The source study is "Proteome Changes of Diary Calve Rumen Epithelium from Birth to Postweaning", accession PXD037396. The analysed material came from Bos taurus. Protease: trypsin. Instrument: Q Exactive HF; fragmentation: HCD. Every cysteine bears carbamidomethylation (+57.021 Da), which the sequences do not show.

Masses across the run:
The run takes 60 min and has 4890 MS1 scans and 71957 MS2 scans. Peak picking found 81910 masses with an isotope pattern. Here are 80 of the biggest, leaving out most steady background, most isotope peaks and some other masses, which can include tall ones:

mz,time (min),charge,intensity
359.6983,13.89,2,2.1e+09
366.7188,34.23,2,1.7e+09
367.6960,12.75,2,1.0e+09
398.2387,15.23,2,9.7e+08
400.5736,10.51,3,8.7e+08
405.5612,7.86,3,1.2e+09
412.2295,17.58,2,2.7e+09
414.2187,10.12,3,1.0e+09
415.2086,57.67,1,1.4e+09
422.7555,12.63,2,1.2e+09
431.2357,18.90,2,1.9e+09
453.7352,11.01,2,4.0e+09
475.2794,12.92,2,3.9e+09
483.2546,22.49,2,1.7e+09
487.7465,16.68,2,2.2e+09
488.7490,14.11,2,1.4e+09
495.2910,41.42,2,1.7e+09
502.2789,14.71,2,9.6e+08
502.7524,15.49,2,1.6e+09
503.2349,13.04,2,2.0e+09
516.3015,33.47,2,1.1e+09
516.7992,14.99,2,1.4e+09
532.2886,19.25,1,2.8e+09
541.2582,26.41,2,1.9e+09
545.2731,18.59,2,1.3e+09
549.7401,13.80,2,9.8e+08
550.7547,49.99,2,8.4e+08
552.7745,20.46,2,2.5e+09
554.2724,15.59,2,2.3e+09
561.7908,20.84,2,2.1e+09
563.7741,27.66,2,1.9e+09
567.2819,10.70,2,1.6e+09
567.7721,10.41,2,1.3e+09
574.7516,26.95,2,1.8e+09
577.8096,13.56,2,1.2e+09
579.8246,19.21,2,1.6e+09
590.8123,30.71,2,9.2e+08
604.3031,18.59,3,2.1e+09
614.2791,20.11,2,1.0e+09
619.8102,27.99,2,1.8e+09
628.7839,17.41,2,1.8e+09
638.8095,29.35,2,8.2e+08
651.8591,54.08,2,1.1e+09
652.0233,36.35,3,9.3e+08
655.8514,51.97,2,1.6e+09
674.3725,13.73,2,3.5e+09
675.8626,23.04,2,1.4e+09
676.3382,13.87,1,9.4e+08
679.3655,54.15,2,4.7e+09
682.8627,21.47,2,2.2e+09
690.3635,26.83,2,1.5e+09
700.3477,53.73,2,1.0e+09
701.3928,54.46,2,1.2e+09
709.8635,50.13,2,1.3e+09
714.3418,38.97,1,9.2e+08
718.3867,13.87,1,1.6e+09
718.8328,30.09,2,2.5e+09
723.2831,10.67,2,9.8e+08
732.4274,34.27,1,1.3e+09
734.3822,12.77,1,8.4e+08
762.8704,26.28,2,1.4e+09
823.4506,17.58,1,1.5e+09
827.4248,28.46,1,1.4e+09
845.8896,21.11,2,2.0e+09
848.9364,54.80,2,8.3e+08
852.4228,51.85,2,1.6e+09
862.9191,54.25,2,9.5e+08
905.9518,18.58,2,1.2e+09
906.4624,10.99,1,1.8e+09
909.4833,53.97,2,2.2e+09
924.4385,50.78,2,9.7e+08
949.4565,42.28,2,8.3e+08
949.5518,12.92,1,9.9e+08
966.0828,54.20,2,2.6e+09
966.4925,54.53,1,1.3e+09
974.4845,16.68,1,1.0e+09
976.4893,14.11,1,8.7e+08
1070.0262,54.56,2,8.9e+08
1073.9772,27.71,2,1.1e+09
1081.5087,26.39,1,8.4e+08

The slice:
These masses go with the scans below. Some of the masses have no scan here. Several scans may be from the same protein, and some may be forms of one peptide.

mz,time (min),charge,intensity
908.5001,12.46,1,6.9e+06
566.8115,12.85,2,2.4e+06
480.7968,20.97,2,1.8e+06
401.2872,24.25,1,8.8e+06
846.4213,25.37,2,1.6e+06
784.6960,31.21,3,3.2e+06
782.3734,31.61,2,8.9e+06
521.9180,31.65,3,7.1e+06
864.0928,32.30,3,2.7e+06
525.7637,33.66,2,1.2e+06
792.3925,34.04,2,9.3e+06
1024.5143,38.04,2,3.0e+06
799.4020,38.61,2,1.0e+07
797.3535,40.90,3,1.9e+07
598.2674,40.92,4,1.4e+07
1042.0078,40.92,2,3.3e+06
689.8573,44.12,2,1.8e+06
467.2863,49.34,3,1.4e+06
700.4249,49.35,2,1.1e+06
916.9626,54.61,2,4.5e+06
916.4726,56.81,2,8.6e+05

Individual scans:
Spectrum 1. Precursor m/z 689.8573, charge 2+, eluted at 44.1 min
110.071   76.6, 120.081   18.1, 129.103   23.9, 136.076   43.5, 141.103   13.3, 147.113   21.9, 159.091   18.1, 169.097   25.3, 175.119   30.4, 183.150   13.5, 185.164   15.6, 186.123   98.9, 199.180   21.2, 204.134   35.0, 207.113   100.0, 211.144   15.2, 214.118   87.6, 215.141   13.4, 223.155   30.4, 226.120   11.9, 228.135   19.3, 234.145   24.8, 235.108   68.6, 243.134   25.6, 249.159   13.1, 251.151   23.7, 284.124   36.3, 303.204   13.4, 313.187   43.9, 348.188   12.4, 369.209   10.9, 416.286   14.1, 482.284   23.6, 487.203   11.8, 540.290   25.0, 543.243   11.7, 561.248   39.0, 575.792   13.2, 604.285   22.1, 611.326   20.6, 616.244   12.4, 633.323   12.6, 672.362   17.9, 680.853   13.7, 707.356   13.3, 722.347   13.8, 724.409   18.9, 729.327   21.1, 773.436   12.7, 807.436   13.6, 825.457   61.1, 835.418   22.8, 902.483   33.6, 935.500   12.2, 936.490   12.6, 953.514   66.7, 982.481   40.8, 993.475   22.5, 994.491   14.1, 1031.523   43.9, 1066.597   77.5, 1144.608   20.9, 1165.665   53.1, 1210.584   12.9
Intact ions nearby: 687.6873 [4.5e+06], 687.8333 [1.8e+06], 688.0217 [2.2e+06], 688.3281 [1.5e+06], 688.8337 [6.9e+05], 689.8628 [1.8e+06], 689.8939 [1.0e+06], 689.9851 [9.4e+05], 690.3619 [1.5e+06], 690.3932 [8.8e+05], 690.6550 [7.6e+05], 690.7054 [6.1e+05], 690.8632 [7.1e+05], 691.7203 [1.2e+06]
Peak assignments: 129.10 -> y1-H2O; 136.08 -> imm Y; 147.11 -> y1; 186.12 -> y2-H2O; 204.13 -> y2; 207.11 -> a2; 235.11 -> b2; 303.20 -> y3; 348.19 -> b3; 416.29 -> y4; 487.20 -> internal IEED; 680.85 -> prec-H2O^2; 773.44 -> y7; 902.48 -> y8; 1031.52 -> y9; 1144.61 -> y10
Leading candidate: AYIEEDLELVGK 0.99
Source protein: C-1-tetrahydrofolate synthase, cytoplasmic (MTHFD1, A4FUD0)

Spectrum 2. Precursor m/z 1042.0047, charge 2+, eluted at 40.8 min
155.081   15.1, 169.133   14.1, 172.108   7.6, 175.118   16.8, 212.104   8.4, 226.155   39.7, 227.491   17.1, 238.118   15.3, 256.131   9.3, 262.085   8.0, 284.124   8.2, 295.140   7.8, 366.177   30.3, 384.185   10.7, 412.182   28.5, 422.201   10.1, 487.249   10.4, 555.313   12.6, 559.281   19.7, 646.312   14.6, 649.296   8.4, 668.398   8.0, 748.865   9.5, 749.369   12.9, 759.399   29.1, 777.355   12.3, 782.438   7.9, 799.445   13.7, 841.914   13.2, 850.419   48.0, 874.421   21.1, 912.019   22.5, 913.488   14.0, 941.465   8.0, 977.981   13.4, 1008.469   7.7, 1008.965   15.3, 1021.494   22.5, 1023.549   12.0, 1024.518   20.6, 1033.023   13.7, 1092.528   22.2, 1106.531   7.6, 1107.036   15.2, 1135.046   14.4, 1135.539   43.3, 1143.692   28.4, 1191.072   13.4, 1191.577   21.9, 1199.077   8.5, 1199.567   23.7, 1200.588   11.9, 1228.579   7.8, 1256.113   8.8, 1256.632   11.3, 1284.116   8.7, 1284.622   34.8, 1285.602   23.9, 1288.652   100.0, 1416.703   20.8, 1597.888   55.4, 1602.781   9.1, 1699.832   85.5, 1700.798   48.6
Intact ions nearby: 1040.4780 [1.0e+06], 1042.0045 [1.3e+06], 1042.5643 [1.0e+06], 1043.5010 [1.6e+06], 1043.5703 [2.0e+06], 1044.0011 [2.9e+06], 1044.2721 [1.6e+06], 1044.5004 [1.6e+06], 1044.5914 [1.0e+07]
Peak assignments: 155.08 -> internal GP; 175.12 -> y1; 212.10 -> internal GPG; 238.12 -> internal PGT-H2O; 256.13 -> internal PGT; 284.12 -> internal PGE; 366.18 -> b5-H2O; 384.19 -> b5; 412.18 -> internal PGEQ; 559.28 -> y5; 646.31 -> y6; 649.30 -> b8-H2O; 759.40 -> y7; 777.36 -> b9-H2O; 841.91 -> y16-NH3^2; 850.42 -> y16^2; 874.42 -> y8; 977.98 -> y19^2; 1021.49 -> y9; 1092.53 -> y10; 1191.58 -> y11; 1288.65 -> y12; 1416.70 -> y13; 1602.78 -> y15; 1699.83 -> y16
Leading candidate: AGPGTPGEQPVAFDLSPEASR 0.99
Source protein: AHNAK nucleoprotein 2 (AHNAK2, A0A3Q1MK97)

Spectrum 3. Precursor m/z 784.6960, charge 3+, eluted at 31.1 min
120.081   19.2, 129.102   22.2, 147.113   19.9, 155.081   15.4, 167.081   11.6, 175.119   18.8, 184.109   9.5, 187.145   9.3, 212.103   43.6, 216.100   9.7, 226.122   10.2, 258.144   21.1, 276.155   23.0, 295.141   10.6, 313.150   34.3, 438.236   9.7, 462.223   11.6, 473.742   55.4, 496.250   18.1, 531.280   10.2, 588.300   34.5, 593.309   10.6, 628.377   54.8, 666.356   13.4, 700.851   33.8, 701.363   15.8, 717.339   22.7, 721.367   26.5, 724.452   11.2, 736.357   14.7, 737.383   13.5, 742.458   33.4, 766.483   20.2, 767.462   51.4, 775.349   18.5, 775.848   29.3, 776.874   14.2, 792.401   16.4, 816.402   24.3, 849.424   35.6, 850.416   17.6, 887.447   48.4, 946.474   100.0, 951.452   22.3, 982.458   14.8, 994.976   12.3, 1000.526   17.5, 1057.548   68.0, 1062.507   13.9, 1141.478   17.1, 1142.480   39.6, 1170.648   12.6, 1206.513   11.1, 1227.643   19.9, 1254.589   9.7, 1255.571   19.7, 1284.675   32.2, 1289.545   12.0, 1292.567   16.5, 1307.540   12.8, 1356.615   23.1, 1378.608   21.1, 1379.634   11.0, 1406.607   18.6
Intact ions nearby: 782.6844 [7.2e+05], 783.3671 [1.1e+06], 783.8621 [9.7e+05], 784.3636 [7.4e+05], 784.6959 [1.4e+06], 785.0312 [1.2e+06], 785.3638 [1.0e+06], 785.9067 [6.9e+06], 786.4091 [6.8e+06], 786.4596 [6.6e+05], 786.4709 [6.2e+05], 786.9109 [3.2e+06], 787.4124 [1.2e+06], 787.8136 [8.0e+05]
Peak assignments: 120.08 -> imm F; 175.12 -> y1; 473.74 -> y10^2; 593.31 -> y5; 721.37 -> y7; 792.40 -> y8; 849.42 -> y9; 946.47 -> y10; 951.45 -> y18^2; 994.98 -> y19^2; 1307.54 -> b11; 1378.61 -> a12; 1406.61 -> b12
Leading candidate: ESFSPEDREETVPGAGAMVTSR 0.90
Source protein: AHNAK nucleoprotein 2 (AHNAK2, A0A3Q1MK97)

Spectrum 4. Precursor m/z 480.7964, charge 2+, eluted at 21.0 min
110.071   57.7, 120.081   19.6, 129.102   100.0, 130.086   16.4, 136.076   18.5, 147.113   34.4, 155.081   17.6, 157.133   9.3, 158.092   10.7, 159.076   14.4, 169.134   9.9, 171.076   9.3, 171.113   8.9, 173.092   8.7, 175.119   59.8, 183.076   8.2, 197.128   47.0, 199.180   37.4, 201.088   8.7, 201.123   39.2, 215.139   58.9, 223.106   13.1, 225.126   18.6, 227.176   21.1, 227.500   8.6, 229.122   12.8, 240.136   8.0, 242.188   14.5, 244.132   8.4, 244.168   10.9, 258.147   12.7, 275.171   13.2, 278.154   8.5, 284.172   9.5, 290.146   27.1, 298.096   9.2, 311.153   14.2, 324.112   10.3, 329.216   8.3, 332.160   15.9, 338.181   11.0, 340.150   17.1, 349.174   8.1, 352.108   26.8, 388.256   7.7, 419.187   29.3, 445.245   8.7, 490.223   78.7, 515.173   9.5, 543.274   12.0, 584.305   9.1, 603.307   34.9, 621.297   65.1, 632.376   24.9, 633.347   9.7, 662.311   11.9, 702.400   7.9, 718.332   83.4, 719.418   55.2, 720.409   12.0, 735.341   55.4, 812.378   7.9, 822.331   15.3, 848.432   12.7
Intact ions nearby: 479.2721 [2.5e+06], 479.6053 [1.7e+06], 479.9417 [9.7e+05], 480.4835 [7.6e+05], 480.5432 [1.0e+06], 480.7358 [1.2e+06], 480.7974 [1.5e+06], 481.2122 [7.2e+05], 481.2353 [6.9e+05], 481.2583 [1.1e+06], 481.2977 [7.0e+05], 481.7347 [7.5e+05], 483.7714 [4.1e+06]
Peak assignments: 120.08 -> imm F; 129.10 -> y1-H2O; 130.09 -> y1-NH3; 147.11 -> y1; 242.19 -> b2; 258.15 -> y2-NH3; 275.17 -> y2; 329.22 -> b3; 388.26 -> y3; 632.38 -> y5; 719.42 -> y6
Leading candidate: LKSPFLQK 0.90
Source protein: Drebrin-like protein (DBNL, A6H7G2)
Another precursor seems to contribute: ELDLAEDR, charge 2, m/z 480.74; its peaks: 175.12 -> y1; 290.15 -> y2; 419.19 -> y3; 490.22 -> y4; 603.31 -> y5; 718.33 -> y6

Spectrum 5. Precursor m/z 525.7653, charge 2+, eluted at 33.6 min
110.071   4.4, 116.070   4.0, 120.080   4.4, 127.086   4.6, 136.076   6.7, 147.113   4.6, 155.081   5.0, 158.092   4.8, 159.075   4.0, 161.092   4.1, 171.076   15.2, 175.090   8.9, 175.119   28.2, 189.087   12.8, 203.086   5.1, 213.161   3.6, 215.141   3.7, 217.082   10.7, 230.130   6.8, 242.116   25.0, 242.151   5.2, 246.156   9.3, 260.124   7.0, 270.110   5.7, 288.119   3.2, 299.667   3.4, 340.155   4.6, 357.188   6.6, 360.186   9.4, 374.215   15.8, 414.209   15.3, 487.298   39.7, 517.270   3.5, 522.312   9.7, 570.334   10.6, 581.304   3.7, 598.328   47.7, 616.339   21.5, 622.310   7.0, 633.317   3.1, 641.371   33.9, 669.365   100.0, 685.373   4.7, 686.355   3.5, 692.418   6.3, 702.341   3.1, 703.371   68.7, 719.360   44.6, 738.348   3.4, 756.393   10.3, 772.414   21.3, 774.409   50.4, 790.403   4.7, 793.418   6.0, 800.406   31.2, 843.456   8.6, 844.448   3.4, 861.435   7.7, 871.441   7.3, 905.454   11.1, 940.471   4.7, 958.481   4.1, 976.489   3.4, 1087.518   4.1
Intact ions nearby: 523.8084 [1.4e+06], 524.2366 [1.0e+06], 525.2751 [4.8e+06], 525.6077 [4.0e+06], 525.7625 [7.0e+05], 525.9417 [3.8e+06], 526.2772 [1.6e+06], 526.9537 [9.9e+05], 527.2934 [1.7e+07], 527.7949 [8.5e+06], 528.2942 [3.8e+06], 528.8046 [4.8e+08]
Peak assignments: 120.08 -> imm F; 158.09 -> y1-NH3; 161.09 -> a2; 171.08 -> b2-H2O; 175.12 -> y1; 189.09 -> b2; 242.12 -> b3-H2O; 260.12 -> b3; 360.19 -> y6^2; 622.31 -> y5; 702.34 -> y6-NH3; 719.36 -> y6; 790.40 -> y7; 861.44 -> y8
Leading candidate: STAAPGGWFR selected as M+1 0.99
Source protein: AHNAK nucleoprotein 2 (AHNAK2, A0A3Q1MK97)

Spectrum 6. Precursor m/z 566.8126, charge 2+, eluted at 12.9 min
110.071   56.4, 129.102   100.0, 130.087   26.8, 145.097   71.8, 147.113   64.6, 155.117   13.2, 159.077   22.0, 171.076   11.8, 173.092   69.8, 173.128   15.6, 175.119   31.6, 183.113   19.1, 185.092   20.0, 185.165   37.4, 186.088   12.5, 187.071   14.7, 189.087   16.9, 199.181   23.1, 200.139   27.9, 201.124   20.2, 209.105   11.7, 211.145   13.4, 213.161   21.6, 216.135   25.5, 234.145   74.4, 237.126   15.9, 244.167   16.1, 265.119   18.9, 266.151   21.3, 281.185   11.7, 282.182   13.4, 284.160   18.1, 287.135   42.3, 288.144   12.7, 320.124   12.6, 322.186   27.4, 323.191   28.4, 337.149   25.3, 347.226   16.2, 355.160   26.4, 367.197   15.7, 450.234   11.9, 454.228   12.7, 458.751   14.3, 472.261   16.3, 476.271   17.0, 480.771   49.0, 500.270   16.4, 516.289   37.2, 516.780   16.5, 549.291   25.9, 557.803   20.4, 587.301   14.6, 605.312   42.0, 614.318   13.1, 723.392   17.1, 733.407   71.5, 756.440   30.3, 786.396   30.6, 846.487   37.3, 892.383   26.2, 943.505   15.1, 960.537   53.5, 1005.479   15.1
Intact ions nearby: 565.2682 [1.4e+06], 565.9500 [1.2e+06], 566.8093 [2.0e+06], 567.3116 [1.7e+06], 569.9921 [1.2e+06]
Peak assignments: 129.10 -> y1-H2O; 130.09 -> y1-NH3; 145.10 -> a2; 147.11 -> y1; 173.09 -> b2; 173.13 -> internal IS-CO; 183.11 -> internal IS-H2O; 186.09 -> internal AN; 201.12 -> internal IS; 216.14 -> y2-H2O; 234.15 -> y2; 287.14 -> b3; 347.23 -> y3; 472.26 -> y8-NH3^2; 476.27 -> y4; 480.77 -> y8^2; 500.27 -> internal LKEE; 516.29 -> y9^2; 557.80 -> prec-H2O^2; 587.30 -> y5-H2O; 605.31 -> y5; 733.41 -> y6; 786.40 -> b7; 846.49 -> y7; 943.51 -> y8-NH3; 960.54 -> y8
Leading candidate: TANLKEEISK 0.99
Source protein: C-1-tetrahydrofolate synthase, cytoplasmic (MTHFD1, A4FUD0)

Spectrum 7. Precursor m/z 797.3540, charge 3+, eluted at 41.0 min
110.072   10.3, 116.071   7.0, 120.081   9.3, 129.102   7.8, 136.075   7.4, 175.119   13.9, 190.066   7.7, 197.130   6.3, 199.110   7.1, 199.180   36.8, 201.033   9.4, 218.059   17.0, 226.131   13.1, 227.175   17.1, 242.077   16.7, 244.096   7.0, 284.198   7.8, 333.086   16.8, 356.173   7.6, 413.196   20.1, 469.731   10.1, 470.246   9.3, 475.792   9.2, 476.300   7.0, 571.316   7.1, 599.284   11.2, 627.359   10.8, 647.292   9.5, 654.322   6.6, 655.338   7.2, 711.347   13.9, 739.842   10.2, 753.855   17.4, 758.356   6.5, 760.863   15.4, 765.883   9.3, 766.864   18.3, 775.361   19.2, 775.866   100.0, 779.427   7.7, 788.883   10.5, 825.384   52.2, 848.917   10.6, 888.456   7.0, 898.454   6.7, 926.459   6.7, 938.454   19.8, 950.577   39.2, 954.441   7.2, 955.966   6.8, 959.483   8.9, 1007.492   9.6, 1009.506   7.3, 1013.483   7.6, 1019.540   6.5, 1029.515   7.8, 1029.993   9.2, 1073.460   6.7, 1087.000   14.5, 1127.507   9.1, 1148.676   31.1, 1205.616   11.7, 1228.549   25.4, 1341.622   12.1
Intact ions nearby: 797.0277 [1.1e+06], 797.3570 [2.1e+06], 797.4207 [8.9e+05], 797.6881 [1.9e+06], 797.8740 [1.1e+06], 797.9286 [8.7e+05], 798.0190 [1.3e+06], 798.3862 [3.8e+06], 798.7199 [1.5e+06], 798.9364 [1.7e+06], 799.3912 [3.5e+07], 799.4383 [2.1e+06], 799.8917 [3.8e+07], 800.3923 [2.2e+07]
Peak assignments: 110.07 -> imm H; 120.08 -> imm F; 175.12 -> y1; 190.07 -> a2; 218.06 -> b2; 333.09 -> b3; 356.17 -> internal FAH; 413.20 -> y7^2; 470.25 -> y4; 599.28 -> y5; 739.84 -> y13^2; 766.86 -> y14-NH3^2; 775.36 -> y14^2; 825.38 -> y7; 848.92 -> y15^2; 898.45 -> y16^2; 955.97 -> y17^2; 1013.48 -> y9; 1087.00 -> y19^2; 1127.51 -> y10; 1228.55 -> y11; 1341.62 -> y12
Leading candidate: GCDFDVFAHITNSTPEEHTGR 0.99
Source protein: Protein-glutamine gamma-glutamyltransferase 2 (TGM2, P51176)

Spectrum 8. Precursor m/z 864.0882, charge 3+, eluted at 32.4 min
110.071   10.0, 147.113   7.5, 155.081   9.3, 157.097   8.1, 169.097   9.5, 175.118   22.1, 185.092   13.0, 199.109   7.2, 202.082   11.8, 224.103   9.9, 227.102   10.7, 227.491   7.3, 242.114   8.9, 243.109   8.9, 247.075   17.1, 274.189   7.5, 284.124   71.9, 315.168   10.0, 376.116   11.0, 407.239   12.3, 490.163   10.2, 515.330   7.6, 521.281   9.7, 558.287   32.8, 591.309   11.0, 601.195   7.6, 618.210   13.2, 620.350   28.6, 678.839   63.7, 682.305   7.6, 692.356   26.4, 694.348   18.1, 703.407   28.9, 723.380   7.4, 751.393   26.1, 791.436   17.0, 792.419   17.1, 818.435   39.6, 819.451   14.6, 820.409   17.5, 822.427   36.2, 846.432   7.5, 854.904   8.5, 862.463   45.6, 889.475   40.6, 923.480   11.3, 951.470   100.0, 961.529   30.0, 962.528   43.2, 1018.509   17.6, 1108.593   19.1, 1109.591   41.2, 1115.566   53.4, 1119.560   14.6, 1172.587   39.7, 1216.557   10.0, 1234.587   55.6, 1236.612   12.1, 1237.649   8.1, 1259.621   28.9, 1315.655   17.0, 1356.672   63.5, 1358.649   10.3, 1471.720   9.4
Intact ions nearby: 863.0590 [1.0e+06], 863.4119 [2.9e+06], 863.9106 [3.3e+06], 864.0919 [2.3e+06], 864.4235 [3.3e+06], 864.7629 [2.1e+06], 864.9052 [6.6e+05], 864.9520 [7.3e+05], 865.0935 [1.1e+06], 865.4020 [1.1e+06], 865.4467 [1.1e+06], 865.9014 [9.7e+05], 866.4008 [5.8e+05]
Peak assignments: 110.07 -> imm H; 155.08 -> internal GP; 157.10 -> b2; 169.10 -> internal PA; 175.12 -> y1; 185.09 -> internal PS; 199.11 -> internal EP-CO; 224.10 -> internal PSG-H2O; 227.10 -> internal EP; 242.11 -> internal PSG; 274.19 -> y2; 284.12 -> internal PAD; 407.24 -> b4; 515.33 -> y4; 521.28 -> b6; 558.29 -> y10^2; 620.35 -> b7; 678.84 -> y13^2; 703.41 -> y6; 751.39 -> b8; 818.44 -> y7; 822.43 -> b9; 889.48 -> y8; 923.48 -> a10; 951.47 -> b10; 1018.51 -> y9; 1115.57 -> y10; 1119.56 -> b12; 1172.59 -> y11; 1234.59 -> b13; 1259.62 -> y12; 1356.67 -> y13
Leading candidate: VGIHGGVMAEPADPSGPEADSTQIVR 0.99
Source protein: AHNAK nucleoprotein 2 (AHNAK2, A0A3Q1MK97)

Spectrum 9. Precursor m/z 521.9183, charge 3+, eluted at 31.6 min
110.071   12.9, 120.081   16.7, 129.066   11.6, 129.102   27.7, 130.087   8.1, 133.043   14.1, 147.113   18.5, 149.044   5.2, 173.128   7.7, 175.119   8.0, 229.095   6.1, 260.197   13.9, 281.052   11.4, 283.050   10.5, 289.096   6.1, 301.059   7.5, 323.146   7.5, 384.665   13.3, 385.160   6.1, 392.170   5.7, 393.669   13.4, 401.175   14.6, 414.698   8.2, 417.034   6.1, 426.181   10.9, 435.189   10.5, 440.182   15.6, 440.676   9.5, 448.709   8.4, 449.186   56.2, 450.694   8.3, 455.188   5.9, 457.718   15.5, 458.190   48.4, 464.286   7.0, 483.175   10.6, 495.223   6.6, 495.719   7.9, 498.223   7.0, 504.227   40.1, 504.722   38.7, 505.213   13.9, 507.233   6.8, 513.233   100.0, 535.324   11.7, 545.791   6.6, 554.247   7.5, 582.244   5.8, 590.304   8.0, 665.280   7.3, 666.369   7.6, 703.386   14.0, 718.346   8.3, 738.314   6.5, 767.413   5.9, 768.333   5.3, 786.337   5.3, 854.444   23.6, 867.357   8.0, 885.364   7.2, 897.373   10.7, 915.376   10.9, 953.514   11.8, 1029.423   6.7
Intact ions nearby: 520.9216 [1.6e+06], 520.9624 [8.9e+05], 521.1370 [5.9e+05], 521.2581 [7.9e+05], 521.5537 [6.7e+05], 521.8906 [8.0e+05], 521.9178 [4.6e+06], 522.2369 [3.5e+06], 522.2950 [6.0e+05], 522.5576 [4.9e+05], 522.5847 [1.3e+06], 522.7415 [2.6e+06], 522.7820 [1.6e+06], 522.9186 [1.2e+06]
Peak assignments: 110.07 -> imm H; 120.08 -> imm F; 129.07 -> b2; 129.10 -> y1-H2O; 130.09 -> y1-NH3; 133.04 -> imm C(cam); 147.11 -> y1; 260.20 -> y2; 289.10 -> b3; 323.15 -> internal ANH; 464.29 -> y4; 483.18 -> internal CANH; 535.32 -> y5; 545.79 -> y10^2; 666.37 -> y6; 718.35 -> y13^2; 767.41 -> y7; 854.44 -> y8; 953.51 -> y9; 1029.42 -> b10
Leading candidate: GACANHVSTMAGFLK 0.99
Source protein: Drebrin-like protein (DBNL, A6H7G2)

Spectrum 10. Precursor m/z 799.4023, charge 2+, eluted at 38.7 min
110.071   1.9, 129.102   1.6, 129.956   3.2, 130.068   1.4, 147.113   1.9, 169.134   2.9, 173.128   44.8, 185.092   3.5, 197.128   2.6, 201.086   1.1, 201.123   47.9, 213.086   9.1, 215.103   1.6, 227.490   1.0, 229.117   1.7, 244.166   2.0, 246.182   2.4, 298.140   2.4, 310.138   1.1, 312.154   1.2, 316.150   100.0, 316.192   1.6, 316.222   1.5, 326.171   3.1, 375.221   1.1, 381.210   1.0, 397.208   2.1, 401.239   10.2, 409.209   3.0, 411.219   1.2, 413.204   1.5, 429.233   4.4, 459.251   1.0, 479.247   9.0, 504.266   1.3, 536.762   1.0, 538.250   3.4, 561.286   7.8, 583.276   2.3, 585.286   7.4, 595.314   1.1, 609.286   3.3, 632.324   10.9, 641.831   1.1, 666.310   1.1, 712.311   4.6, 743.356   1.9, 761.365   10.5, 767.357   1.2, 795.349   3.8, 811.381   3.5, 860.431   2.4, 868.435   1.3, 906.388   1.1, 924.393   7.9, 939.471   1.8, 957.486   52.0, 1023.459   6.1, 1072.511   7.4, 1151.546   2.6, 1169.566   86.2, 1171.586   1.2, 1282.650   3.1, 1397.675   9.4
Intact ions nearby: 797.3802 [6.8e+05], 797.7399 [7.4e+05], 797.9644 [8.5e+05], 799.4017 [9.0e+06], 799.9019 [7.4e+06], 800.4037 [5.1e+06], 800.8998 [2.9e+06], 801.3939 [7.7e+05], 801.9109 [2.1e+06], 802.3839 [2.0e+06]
Peak assignments: 129.10 -> y1-H2O; 147.11 -> y1; 169.13 -> internal PV-CO; 173.13 -> a2; 185.09 -> internal PD-CO; 197.13 -> internal PV; 201.09 -> internal EA; 201.12 -> b2; 213.09 -> internal PD; 215.10 -> internal VD; 229.12 -> internal DI; 246.18 -> y2; 298.14 -> b3-H2O; 310.14 -> internal PDP; 312.15 -> internal DPV; 316.15 -> b3; 326.17 -> internal DIP; 375.22 -> y3; 397.21 -> internal PVEA; 401.24 -> a4; 409.21 -> internal PDPV; 411.22 -> b4-H2O; 429.23 -> b4; 479.25 -> y9^2; 504.27 -> y4; 536.76 -> y10^2; 538.25 -> internal PDPVE; 561.29 -> y5; 585.29 -> y11^2; 609.29 -> internal PDPVEA; 632.32 -> y6; 641.83 -> y12^2; 743.36 -> y7-H2O; 761.37 -> y7; 860.43 -> y8; 939.47 -> y9-H2O; 957.49 -> y9; 1072.51 -> y10; 1151.55 -> y11-H2O; 1169.57 -> y11; 1282.65 -> y12; 1397.68 -> y13
Leading candidate: TVDIPDPVEAGEEVK 0.99
Source protein: a variant or close relative of Protein-glutamine gamma-glutamyltransferase 2 (TGM2, P51176)

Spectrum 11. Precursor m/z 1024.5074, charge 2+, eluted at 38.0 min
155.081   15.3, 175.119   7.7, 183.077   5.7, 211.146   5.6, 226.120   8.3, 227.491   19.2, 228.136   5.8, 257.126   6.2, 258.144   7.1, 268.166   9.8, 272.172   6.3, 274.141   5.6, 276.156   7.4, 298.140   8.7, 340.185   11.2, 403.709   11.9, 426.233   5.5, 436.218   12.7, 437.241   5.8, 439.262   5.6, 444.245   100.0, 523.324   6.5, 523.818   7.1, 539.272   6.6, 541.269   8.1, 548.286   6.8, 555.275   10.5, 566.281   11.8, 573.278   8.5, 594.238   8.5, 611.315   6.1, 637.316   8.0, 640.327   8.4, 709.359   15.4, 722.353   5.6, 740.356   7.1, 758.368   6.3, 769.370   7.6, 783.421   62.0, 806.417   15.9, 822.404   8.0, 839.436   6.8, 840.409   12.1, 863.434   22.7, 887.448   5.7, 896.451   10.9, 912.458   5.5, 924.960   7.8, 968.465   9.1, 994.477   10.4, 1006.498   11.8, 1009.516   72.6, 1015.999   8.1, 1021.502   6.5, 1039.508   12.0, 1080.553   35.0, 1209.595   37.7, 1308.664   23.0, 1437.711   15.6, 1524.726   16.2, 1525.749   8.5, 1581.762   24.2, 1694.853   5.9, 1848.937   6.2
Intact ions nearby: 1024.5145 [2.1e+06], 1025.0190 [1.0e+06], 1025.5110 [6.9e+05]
Peak assignments: 155.08 -> internal GP; 183.08 -> b2-NH3; 211.15 -> internal PL; 257.13 -> b3; 258.14 -> y2-H2O; 268.17 -> internal GPL; 276.16 -> y2; 298.14 -> internal EAP; 340.19 -> internal EPL; 426.23 -> y4-H2O; 437.24 -> internal PEPL; 444.25 -> y4; 555.28 -> y5-H2O; 566.28 -> internal PEPLE; 573.28 -> y5; 611.32 -> b7; 637.32 -> internal PLEPAE; 722.35 -> b8-H2O; 740.36 -> b8; 783.42 -> y7; 822.40 -> b9-NH3; 839.44 -> b9; 887.45 -> y17-H2O^2; 896.45 -> y17^2; 912.46 -> y8; 924.96 -> y18^2; 968.47 -> b10; 1009.52 -> y9; 1016.00 -> prec-NH3^2; 1021.50 -> b11-H2O; 1039.51 -> b11; 1080.55 -> y10; 1209.60 -> y11; 1308.66 -> y12; 1437.71 -> y13; 1524.73 -> y14; 1581.76 -> y15; 1694.85 -> y16; 1848.94 -> y18
Leading candidate: AQGPLGSEVEAPEPLEPAEK 0.99
Source protein: AHNAK nucleoprotein 2 (AHNAK2, A0A3Q1MK97)

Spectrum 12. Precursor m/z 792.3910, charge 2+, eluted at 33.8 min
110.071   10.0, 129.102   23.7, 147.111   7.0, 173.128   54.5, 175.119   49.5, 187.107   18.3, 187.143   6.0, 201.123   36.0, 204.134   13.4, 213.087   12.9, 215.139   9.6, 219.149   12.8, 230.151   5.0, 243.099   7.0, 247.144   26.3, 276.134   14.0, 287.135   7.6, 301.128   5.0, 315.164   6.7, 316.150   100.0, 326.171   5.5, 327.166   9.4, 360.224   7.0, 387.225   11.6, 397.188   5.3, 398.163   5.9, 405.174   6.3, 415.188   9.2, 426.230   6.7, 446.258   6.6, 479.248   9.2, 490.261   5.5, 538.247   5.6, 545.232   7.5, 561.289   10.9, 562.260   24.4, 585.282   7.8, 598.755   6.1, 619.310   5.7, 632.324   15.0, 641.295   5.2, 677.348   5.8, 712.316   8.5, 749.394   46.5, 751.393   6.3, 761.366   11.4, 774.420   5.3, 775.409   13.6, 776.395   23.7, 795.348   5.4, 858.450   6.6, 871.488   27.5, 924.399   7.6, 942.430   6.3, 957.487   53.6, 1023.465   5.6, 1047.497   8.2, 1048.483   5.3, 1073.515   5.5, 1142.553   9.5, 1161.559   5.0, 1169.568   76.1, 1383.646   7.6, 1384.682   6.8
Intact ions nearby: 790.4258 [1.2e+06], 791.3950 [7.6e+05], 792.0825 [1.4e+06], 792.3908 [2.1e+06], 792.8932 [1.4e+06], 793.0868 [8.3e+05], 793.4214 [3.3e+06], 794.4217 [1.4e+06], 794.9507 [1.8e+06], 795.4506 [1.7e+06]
Peak assignments: 129.10 -> y1-H2O; 147.11 -> y1; 173.13 -> a2; 201.12 -> b2; 213.09 -> internal PD; 316.15 -> b3; 326.17 -> internal PVE; 479.25 -> y9^2; 538.25 -> internal PDPVE; 561.29 -> y5; 585.28 -> y11^2; 632.32 -> y6; 761.37 -> y7; 957.49 -> y9; 1169.57 -> y11
Leading candidate: TVDVPDPVEAGEEVK 0.99
Source protein: Protein-glutamine gamma-glutamyltransferase 2 (TGM2, P51176)

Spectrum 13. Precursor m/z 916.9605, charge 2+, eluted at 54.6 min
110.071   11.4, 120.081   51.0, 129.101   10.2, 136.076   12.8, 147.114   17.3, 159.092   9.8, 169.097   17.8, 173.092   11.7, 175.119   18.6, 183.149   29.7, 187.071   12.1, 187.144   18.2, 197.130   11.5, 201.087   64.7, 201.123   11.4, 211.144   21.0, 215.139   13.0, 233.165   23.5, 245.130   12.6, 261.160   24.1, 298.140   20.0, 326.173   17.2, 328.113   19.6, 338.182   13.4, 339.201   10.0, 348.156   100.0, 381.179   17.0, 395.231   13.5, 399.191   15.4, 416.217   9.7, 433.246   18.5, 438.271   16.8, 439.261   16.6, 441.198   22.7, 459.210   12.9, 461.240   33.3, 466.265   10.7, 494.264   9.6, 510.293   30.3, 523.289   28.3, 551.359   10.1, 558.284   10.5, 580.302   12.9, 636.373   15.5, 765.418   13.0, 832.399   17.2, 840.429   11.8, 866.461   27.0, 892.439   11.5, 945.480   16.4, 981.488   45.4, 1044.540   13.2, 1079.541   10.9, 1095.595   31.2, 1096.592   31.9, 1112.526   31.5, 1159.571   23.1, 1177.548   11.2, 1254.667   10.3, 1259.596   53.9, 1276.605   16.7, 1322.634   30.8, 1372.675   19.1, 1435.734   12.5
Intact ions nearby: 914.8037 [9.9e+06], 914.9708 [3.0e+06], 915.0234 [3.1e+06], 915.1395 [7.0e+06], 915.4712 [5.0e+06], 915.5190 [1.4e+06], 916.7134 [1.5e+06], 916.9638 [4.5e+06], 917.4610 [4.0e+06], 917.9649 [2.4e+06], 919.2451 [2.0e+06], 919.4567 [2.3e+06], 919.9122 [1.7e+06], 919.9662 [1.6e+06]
Peak assignments: 120.08 -> imm F; 129.10 -> y1-H2O; 147.11 -> y1; 173.09 -> a2; 201.09 -> b2; 233.17 -> internal FL-CO; 261.16 -> internal FL; 348.16 -> b3; 395.23 -> y3; 433.25 -> a4; 459.21 -> internal N[+0.9840]TEL; 461.24 -> b4; 466.27 -> y4; 523.29 -> y5; 636.37 -> y6; 765.42 -> y7; 866.46 -> y8; 981.49 -> y9; 1112.53 -> y10; 1259.60 -> y11; 1372.68 -> y12
Leading candidate: AEFLIFMN[+0.9840]TELGAFTK 0.99
Source protein: Protein S100 (S100A11, A0ABI0NLF3)

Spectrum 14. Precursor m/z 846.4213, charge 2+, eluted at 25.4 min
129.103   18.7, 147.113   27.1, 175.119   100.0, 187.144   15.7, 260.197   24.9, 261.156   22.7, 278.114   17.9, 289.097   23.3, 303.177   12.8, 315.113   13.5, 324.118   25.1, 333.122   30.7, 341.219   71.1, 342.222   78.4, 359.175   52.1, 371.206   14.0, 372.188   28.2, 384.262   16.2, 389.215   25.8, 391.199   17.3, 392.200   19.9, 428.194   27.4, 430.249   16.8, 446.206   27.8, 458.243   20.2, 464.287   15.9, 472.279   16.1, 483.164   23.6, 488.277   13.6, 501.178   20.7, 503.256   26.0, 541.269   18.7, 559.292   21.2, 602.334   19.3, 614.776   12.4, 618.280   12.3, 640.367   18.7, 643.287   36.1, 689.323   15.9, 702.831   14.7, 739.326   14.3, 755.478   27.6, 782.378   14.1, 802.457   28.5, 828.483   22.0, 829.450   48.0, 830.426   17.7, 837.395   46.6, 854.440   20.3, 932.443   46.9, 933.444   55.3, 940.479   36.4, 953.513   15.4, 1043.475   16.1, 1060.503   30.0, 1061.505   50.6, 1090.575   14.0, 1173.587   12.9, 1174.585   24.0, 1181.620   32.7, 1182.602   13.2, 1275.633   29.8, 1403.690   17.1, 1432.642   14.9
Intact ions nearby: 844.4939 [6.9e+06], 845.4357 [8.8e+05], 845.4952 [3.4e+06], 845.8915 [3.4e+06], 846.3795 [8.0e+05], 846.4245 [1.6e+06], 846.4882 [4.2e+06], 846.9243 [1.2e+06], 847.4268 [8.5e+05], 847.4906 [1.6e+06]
Compared with scan 9, this peptide measures about 128.09 Da heavier. Recurring here: that scan's y1, y2, y4, y8 and y9. Shifted by that mass, divided by the ion's charge: that scan's y13^2 to 782.38 (y15^2 here).
Peak assignments: 129.10 -> y1-H2O; 147.11 -> y1; 260.20 -> y2; 464.29 -> y4; 614.78 -> b12^2; 643.29 -> b13^2; 739.33 -> b7; 782.38 -> y15^2; 854.44 -> y8; 953.51 -> y9; 1090.58 -> y10; 1275.63 -> y12; 1432.64 -> b14
Leading candidate: KGACANHVSTMAGFLK 0.90
Source protein: Drebrin-like protein (DBNL, A6H7G2)
Another precursor seems to contribute: QCQTLQGSVADAEQR, charge 2, m/z 845.89; its peaks: 175.12 -> y1; 289.10 -> b2; 303.18 -> y2; 503.26 -> y4; 618.28 -> y5; 689.32 -> y6; 932.44 -> y9; 1060.50 -> y10; 1173.59 -> y11

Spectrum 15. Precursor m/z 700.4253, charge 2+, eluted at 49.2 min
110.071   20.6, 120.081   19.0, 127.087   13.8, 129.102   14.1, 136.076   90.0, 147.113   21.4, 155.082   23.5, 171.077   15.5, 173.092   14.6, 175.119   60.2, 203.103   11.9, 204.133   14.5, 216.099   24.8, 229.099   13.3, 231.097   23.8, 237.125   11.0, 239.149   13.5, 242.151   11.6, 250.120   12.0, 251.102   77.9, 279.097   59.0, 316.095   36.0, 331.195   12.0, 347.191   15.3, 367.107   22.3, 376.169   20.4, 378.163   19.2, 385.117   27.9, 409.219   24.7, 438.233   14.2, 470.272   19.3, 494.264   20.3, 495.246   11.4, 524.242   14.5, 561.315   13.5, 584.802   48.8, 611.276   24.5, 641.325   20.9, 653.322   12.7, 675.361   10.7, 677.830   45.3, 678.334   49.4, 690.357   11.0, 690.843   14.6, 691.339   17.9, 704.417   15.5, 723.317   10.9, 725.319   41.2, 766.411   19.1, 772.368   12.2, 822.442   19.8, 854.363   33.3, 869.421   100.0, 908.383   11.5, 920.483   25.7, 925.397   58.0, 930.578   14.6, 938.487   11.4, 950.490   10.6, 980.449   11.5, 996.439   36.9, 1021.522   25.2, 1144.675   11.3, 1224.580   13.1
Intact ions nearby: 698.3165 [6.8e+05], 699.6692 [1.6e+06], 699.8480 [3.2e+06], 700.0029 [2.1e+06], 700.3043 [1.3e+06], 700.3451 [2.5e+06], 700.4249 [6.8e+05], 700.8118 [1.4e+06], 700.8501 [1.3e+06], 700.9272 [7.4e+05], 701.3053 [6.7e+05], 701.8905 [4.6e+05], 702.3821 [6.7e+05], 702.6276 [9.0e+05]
Peak assignments: 136.08 -> imm Y; 175.12 -> y1; 239.15 -> b2-NH3; 470.27 -> b4; 930.58 -> y8; 1144.68 -> y10
Leading candidate: VRVDLLPLYVGR 0.90
Source protein: Protein-glutamine gamma-glutamyltransferase 2 (TGM2, P51176)

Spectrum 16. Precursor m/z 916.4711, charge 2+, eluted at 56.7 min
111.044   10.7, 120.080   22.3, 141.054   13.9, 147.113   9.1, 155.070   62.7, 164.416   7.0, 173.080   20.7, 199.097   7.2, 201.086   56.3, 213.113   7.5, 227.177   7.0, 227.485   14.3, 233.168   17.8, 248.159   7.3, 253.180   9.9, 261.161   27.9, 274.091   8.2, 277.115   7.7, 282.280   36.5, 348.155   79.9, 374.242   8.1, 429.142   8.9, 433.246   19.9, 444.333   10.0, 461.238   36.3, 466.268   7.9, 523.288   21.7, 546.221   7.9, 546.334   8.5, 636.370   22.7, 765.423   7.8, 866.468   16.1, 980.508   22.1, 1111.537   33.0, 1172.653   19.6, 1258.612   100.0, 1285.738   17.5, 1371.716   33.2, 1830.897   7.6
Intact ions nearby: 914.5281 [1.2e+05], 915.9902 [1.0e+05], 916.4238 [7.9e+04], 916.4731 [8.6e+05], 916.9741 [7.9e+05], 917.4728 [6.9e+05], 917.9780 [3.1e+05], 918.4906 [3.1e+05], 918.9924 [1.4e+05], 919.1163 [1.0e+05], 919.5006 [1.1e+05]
Relative to scan 13, the neutral mass is about 0.98 Da lighter. Shared peaks include that scan's b3, b4, y1, y4, y5, y6, y7 and y8. Moved by the same mass: scan 13's y9 to 980.51, y10 to 1111.54, y11 to 1258.61, y12 to 1371.72.
Peak assignments: 120.08 -> imm F; 147.11 -> y1; 201.09 -> b2; 227.18 -> internal LI; 248.16 -> y2; 261.16 -> internal FL; 348.16 -> b3; 374.24 -> internal FLI; 433.25 -> a4; 461.24 -> b4; 466.27 -> y4; 523.29 -> y5; 636.37 -> y6; 765.42 -> y7; 866.47 -> y8; 980.51 -> y9; 1111.54 -> y10; 1258.61 -> y11; 1371.72 -> y12
Leading candidate: AEFLIFMNTELGAFTK 0.99
Source protein: Protein S100 (S100A11, A0ABI0NLF3)

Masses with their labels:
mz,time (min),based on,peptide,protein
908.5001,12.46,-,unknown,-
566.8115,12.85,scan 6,TANLKEEISK,MTHFD1
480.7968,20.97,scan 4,LKSPFLQK,DBNL
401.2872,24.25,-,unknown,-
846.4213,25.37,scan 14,KGACANHVSTMAGFLK,DBNL
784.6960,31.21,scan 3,ESFSPEDREETVPGAGAMVTSR,AHNAK2
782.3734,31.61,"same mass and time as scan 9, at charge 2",GACANHVSTMAGFLK,DBNL
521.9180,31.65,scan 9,GACANHVSTMAGFLK,DBNL
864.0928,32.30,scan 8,VGIHGGVMAEPADPSGPEADSTQIVR,AHNAK2
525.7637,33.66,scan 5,STAAPGGWFR selected as M+1,AHNAK2
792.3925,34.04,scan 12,TVDVPDPVEAGEEVK,TGM2
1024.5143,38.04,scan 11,AQGPLGSEVEAPEPLEPAEK,AHNAK2
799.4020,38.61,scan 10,TVDIPDPVEAGEEVK,a variant or close relative of TGM2
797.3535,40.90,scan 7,GCDFDVFAHITNSTPEEHTGR,TGM2
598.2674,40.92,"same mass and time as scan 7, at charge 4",GCDFDVFAHITNSTPEEHTGR,TGM2
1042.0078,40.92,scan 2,AGPGTPGEQPVAFDLSPEASR,AHNAK2
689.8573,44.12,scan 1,AYIEEDLELVGK,MTHFD1
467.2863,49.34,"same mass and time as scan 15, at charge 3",VRVDLLPLYVGR,TGM2
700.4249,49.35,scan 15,VRVDLLPLYVGR,TGM2
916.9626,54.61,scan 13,AEFLIFMN[+0.9840]TELGAFTK,S100A11
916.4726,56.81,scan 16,AEFLIFMNTELGAFTK,S100A11

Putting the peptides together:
- Scans 1 and 6: 2 peptides of C-1-tetrahydrofolate synthase, cytoplasmic (MTHFD1, A4FUD0). These scans cover residues 199-208 and 722-733 of its 935 residues.
- Scans 2, 3, 5, 8 and 11: 5 peptides of AHNAK nucleoprotein 2 (AHNAK2, A0A3Q1MK97). These scans cover residues 5122-5131, 5172-5191, 5362-5382, 5397-5422 and 5651-5672 of its 5697 residues.
- Scans 4, 9 and 14: 3 peptides of Drebrin-like protein (DBNL, A6H7G2). These scans cover residues 94-109 and 278-285 of its 423 residues.
- Scans 7, 10, 12 and 15: 4 peptides of Protein-glutamine gamma-glutamyltransferase 2 (TGM2, P51176) or of its close relatives.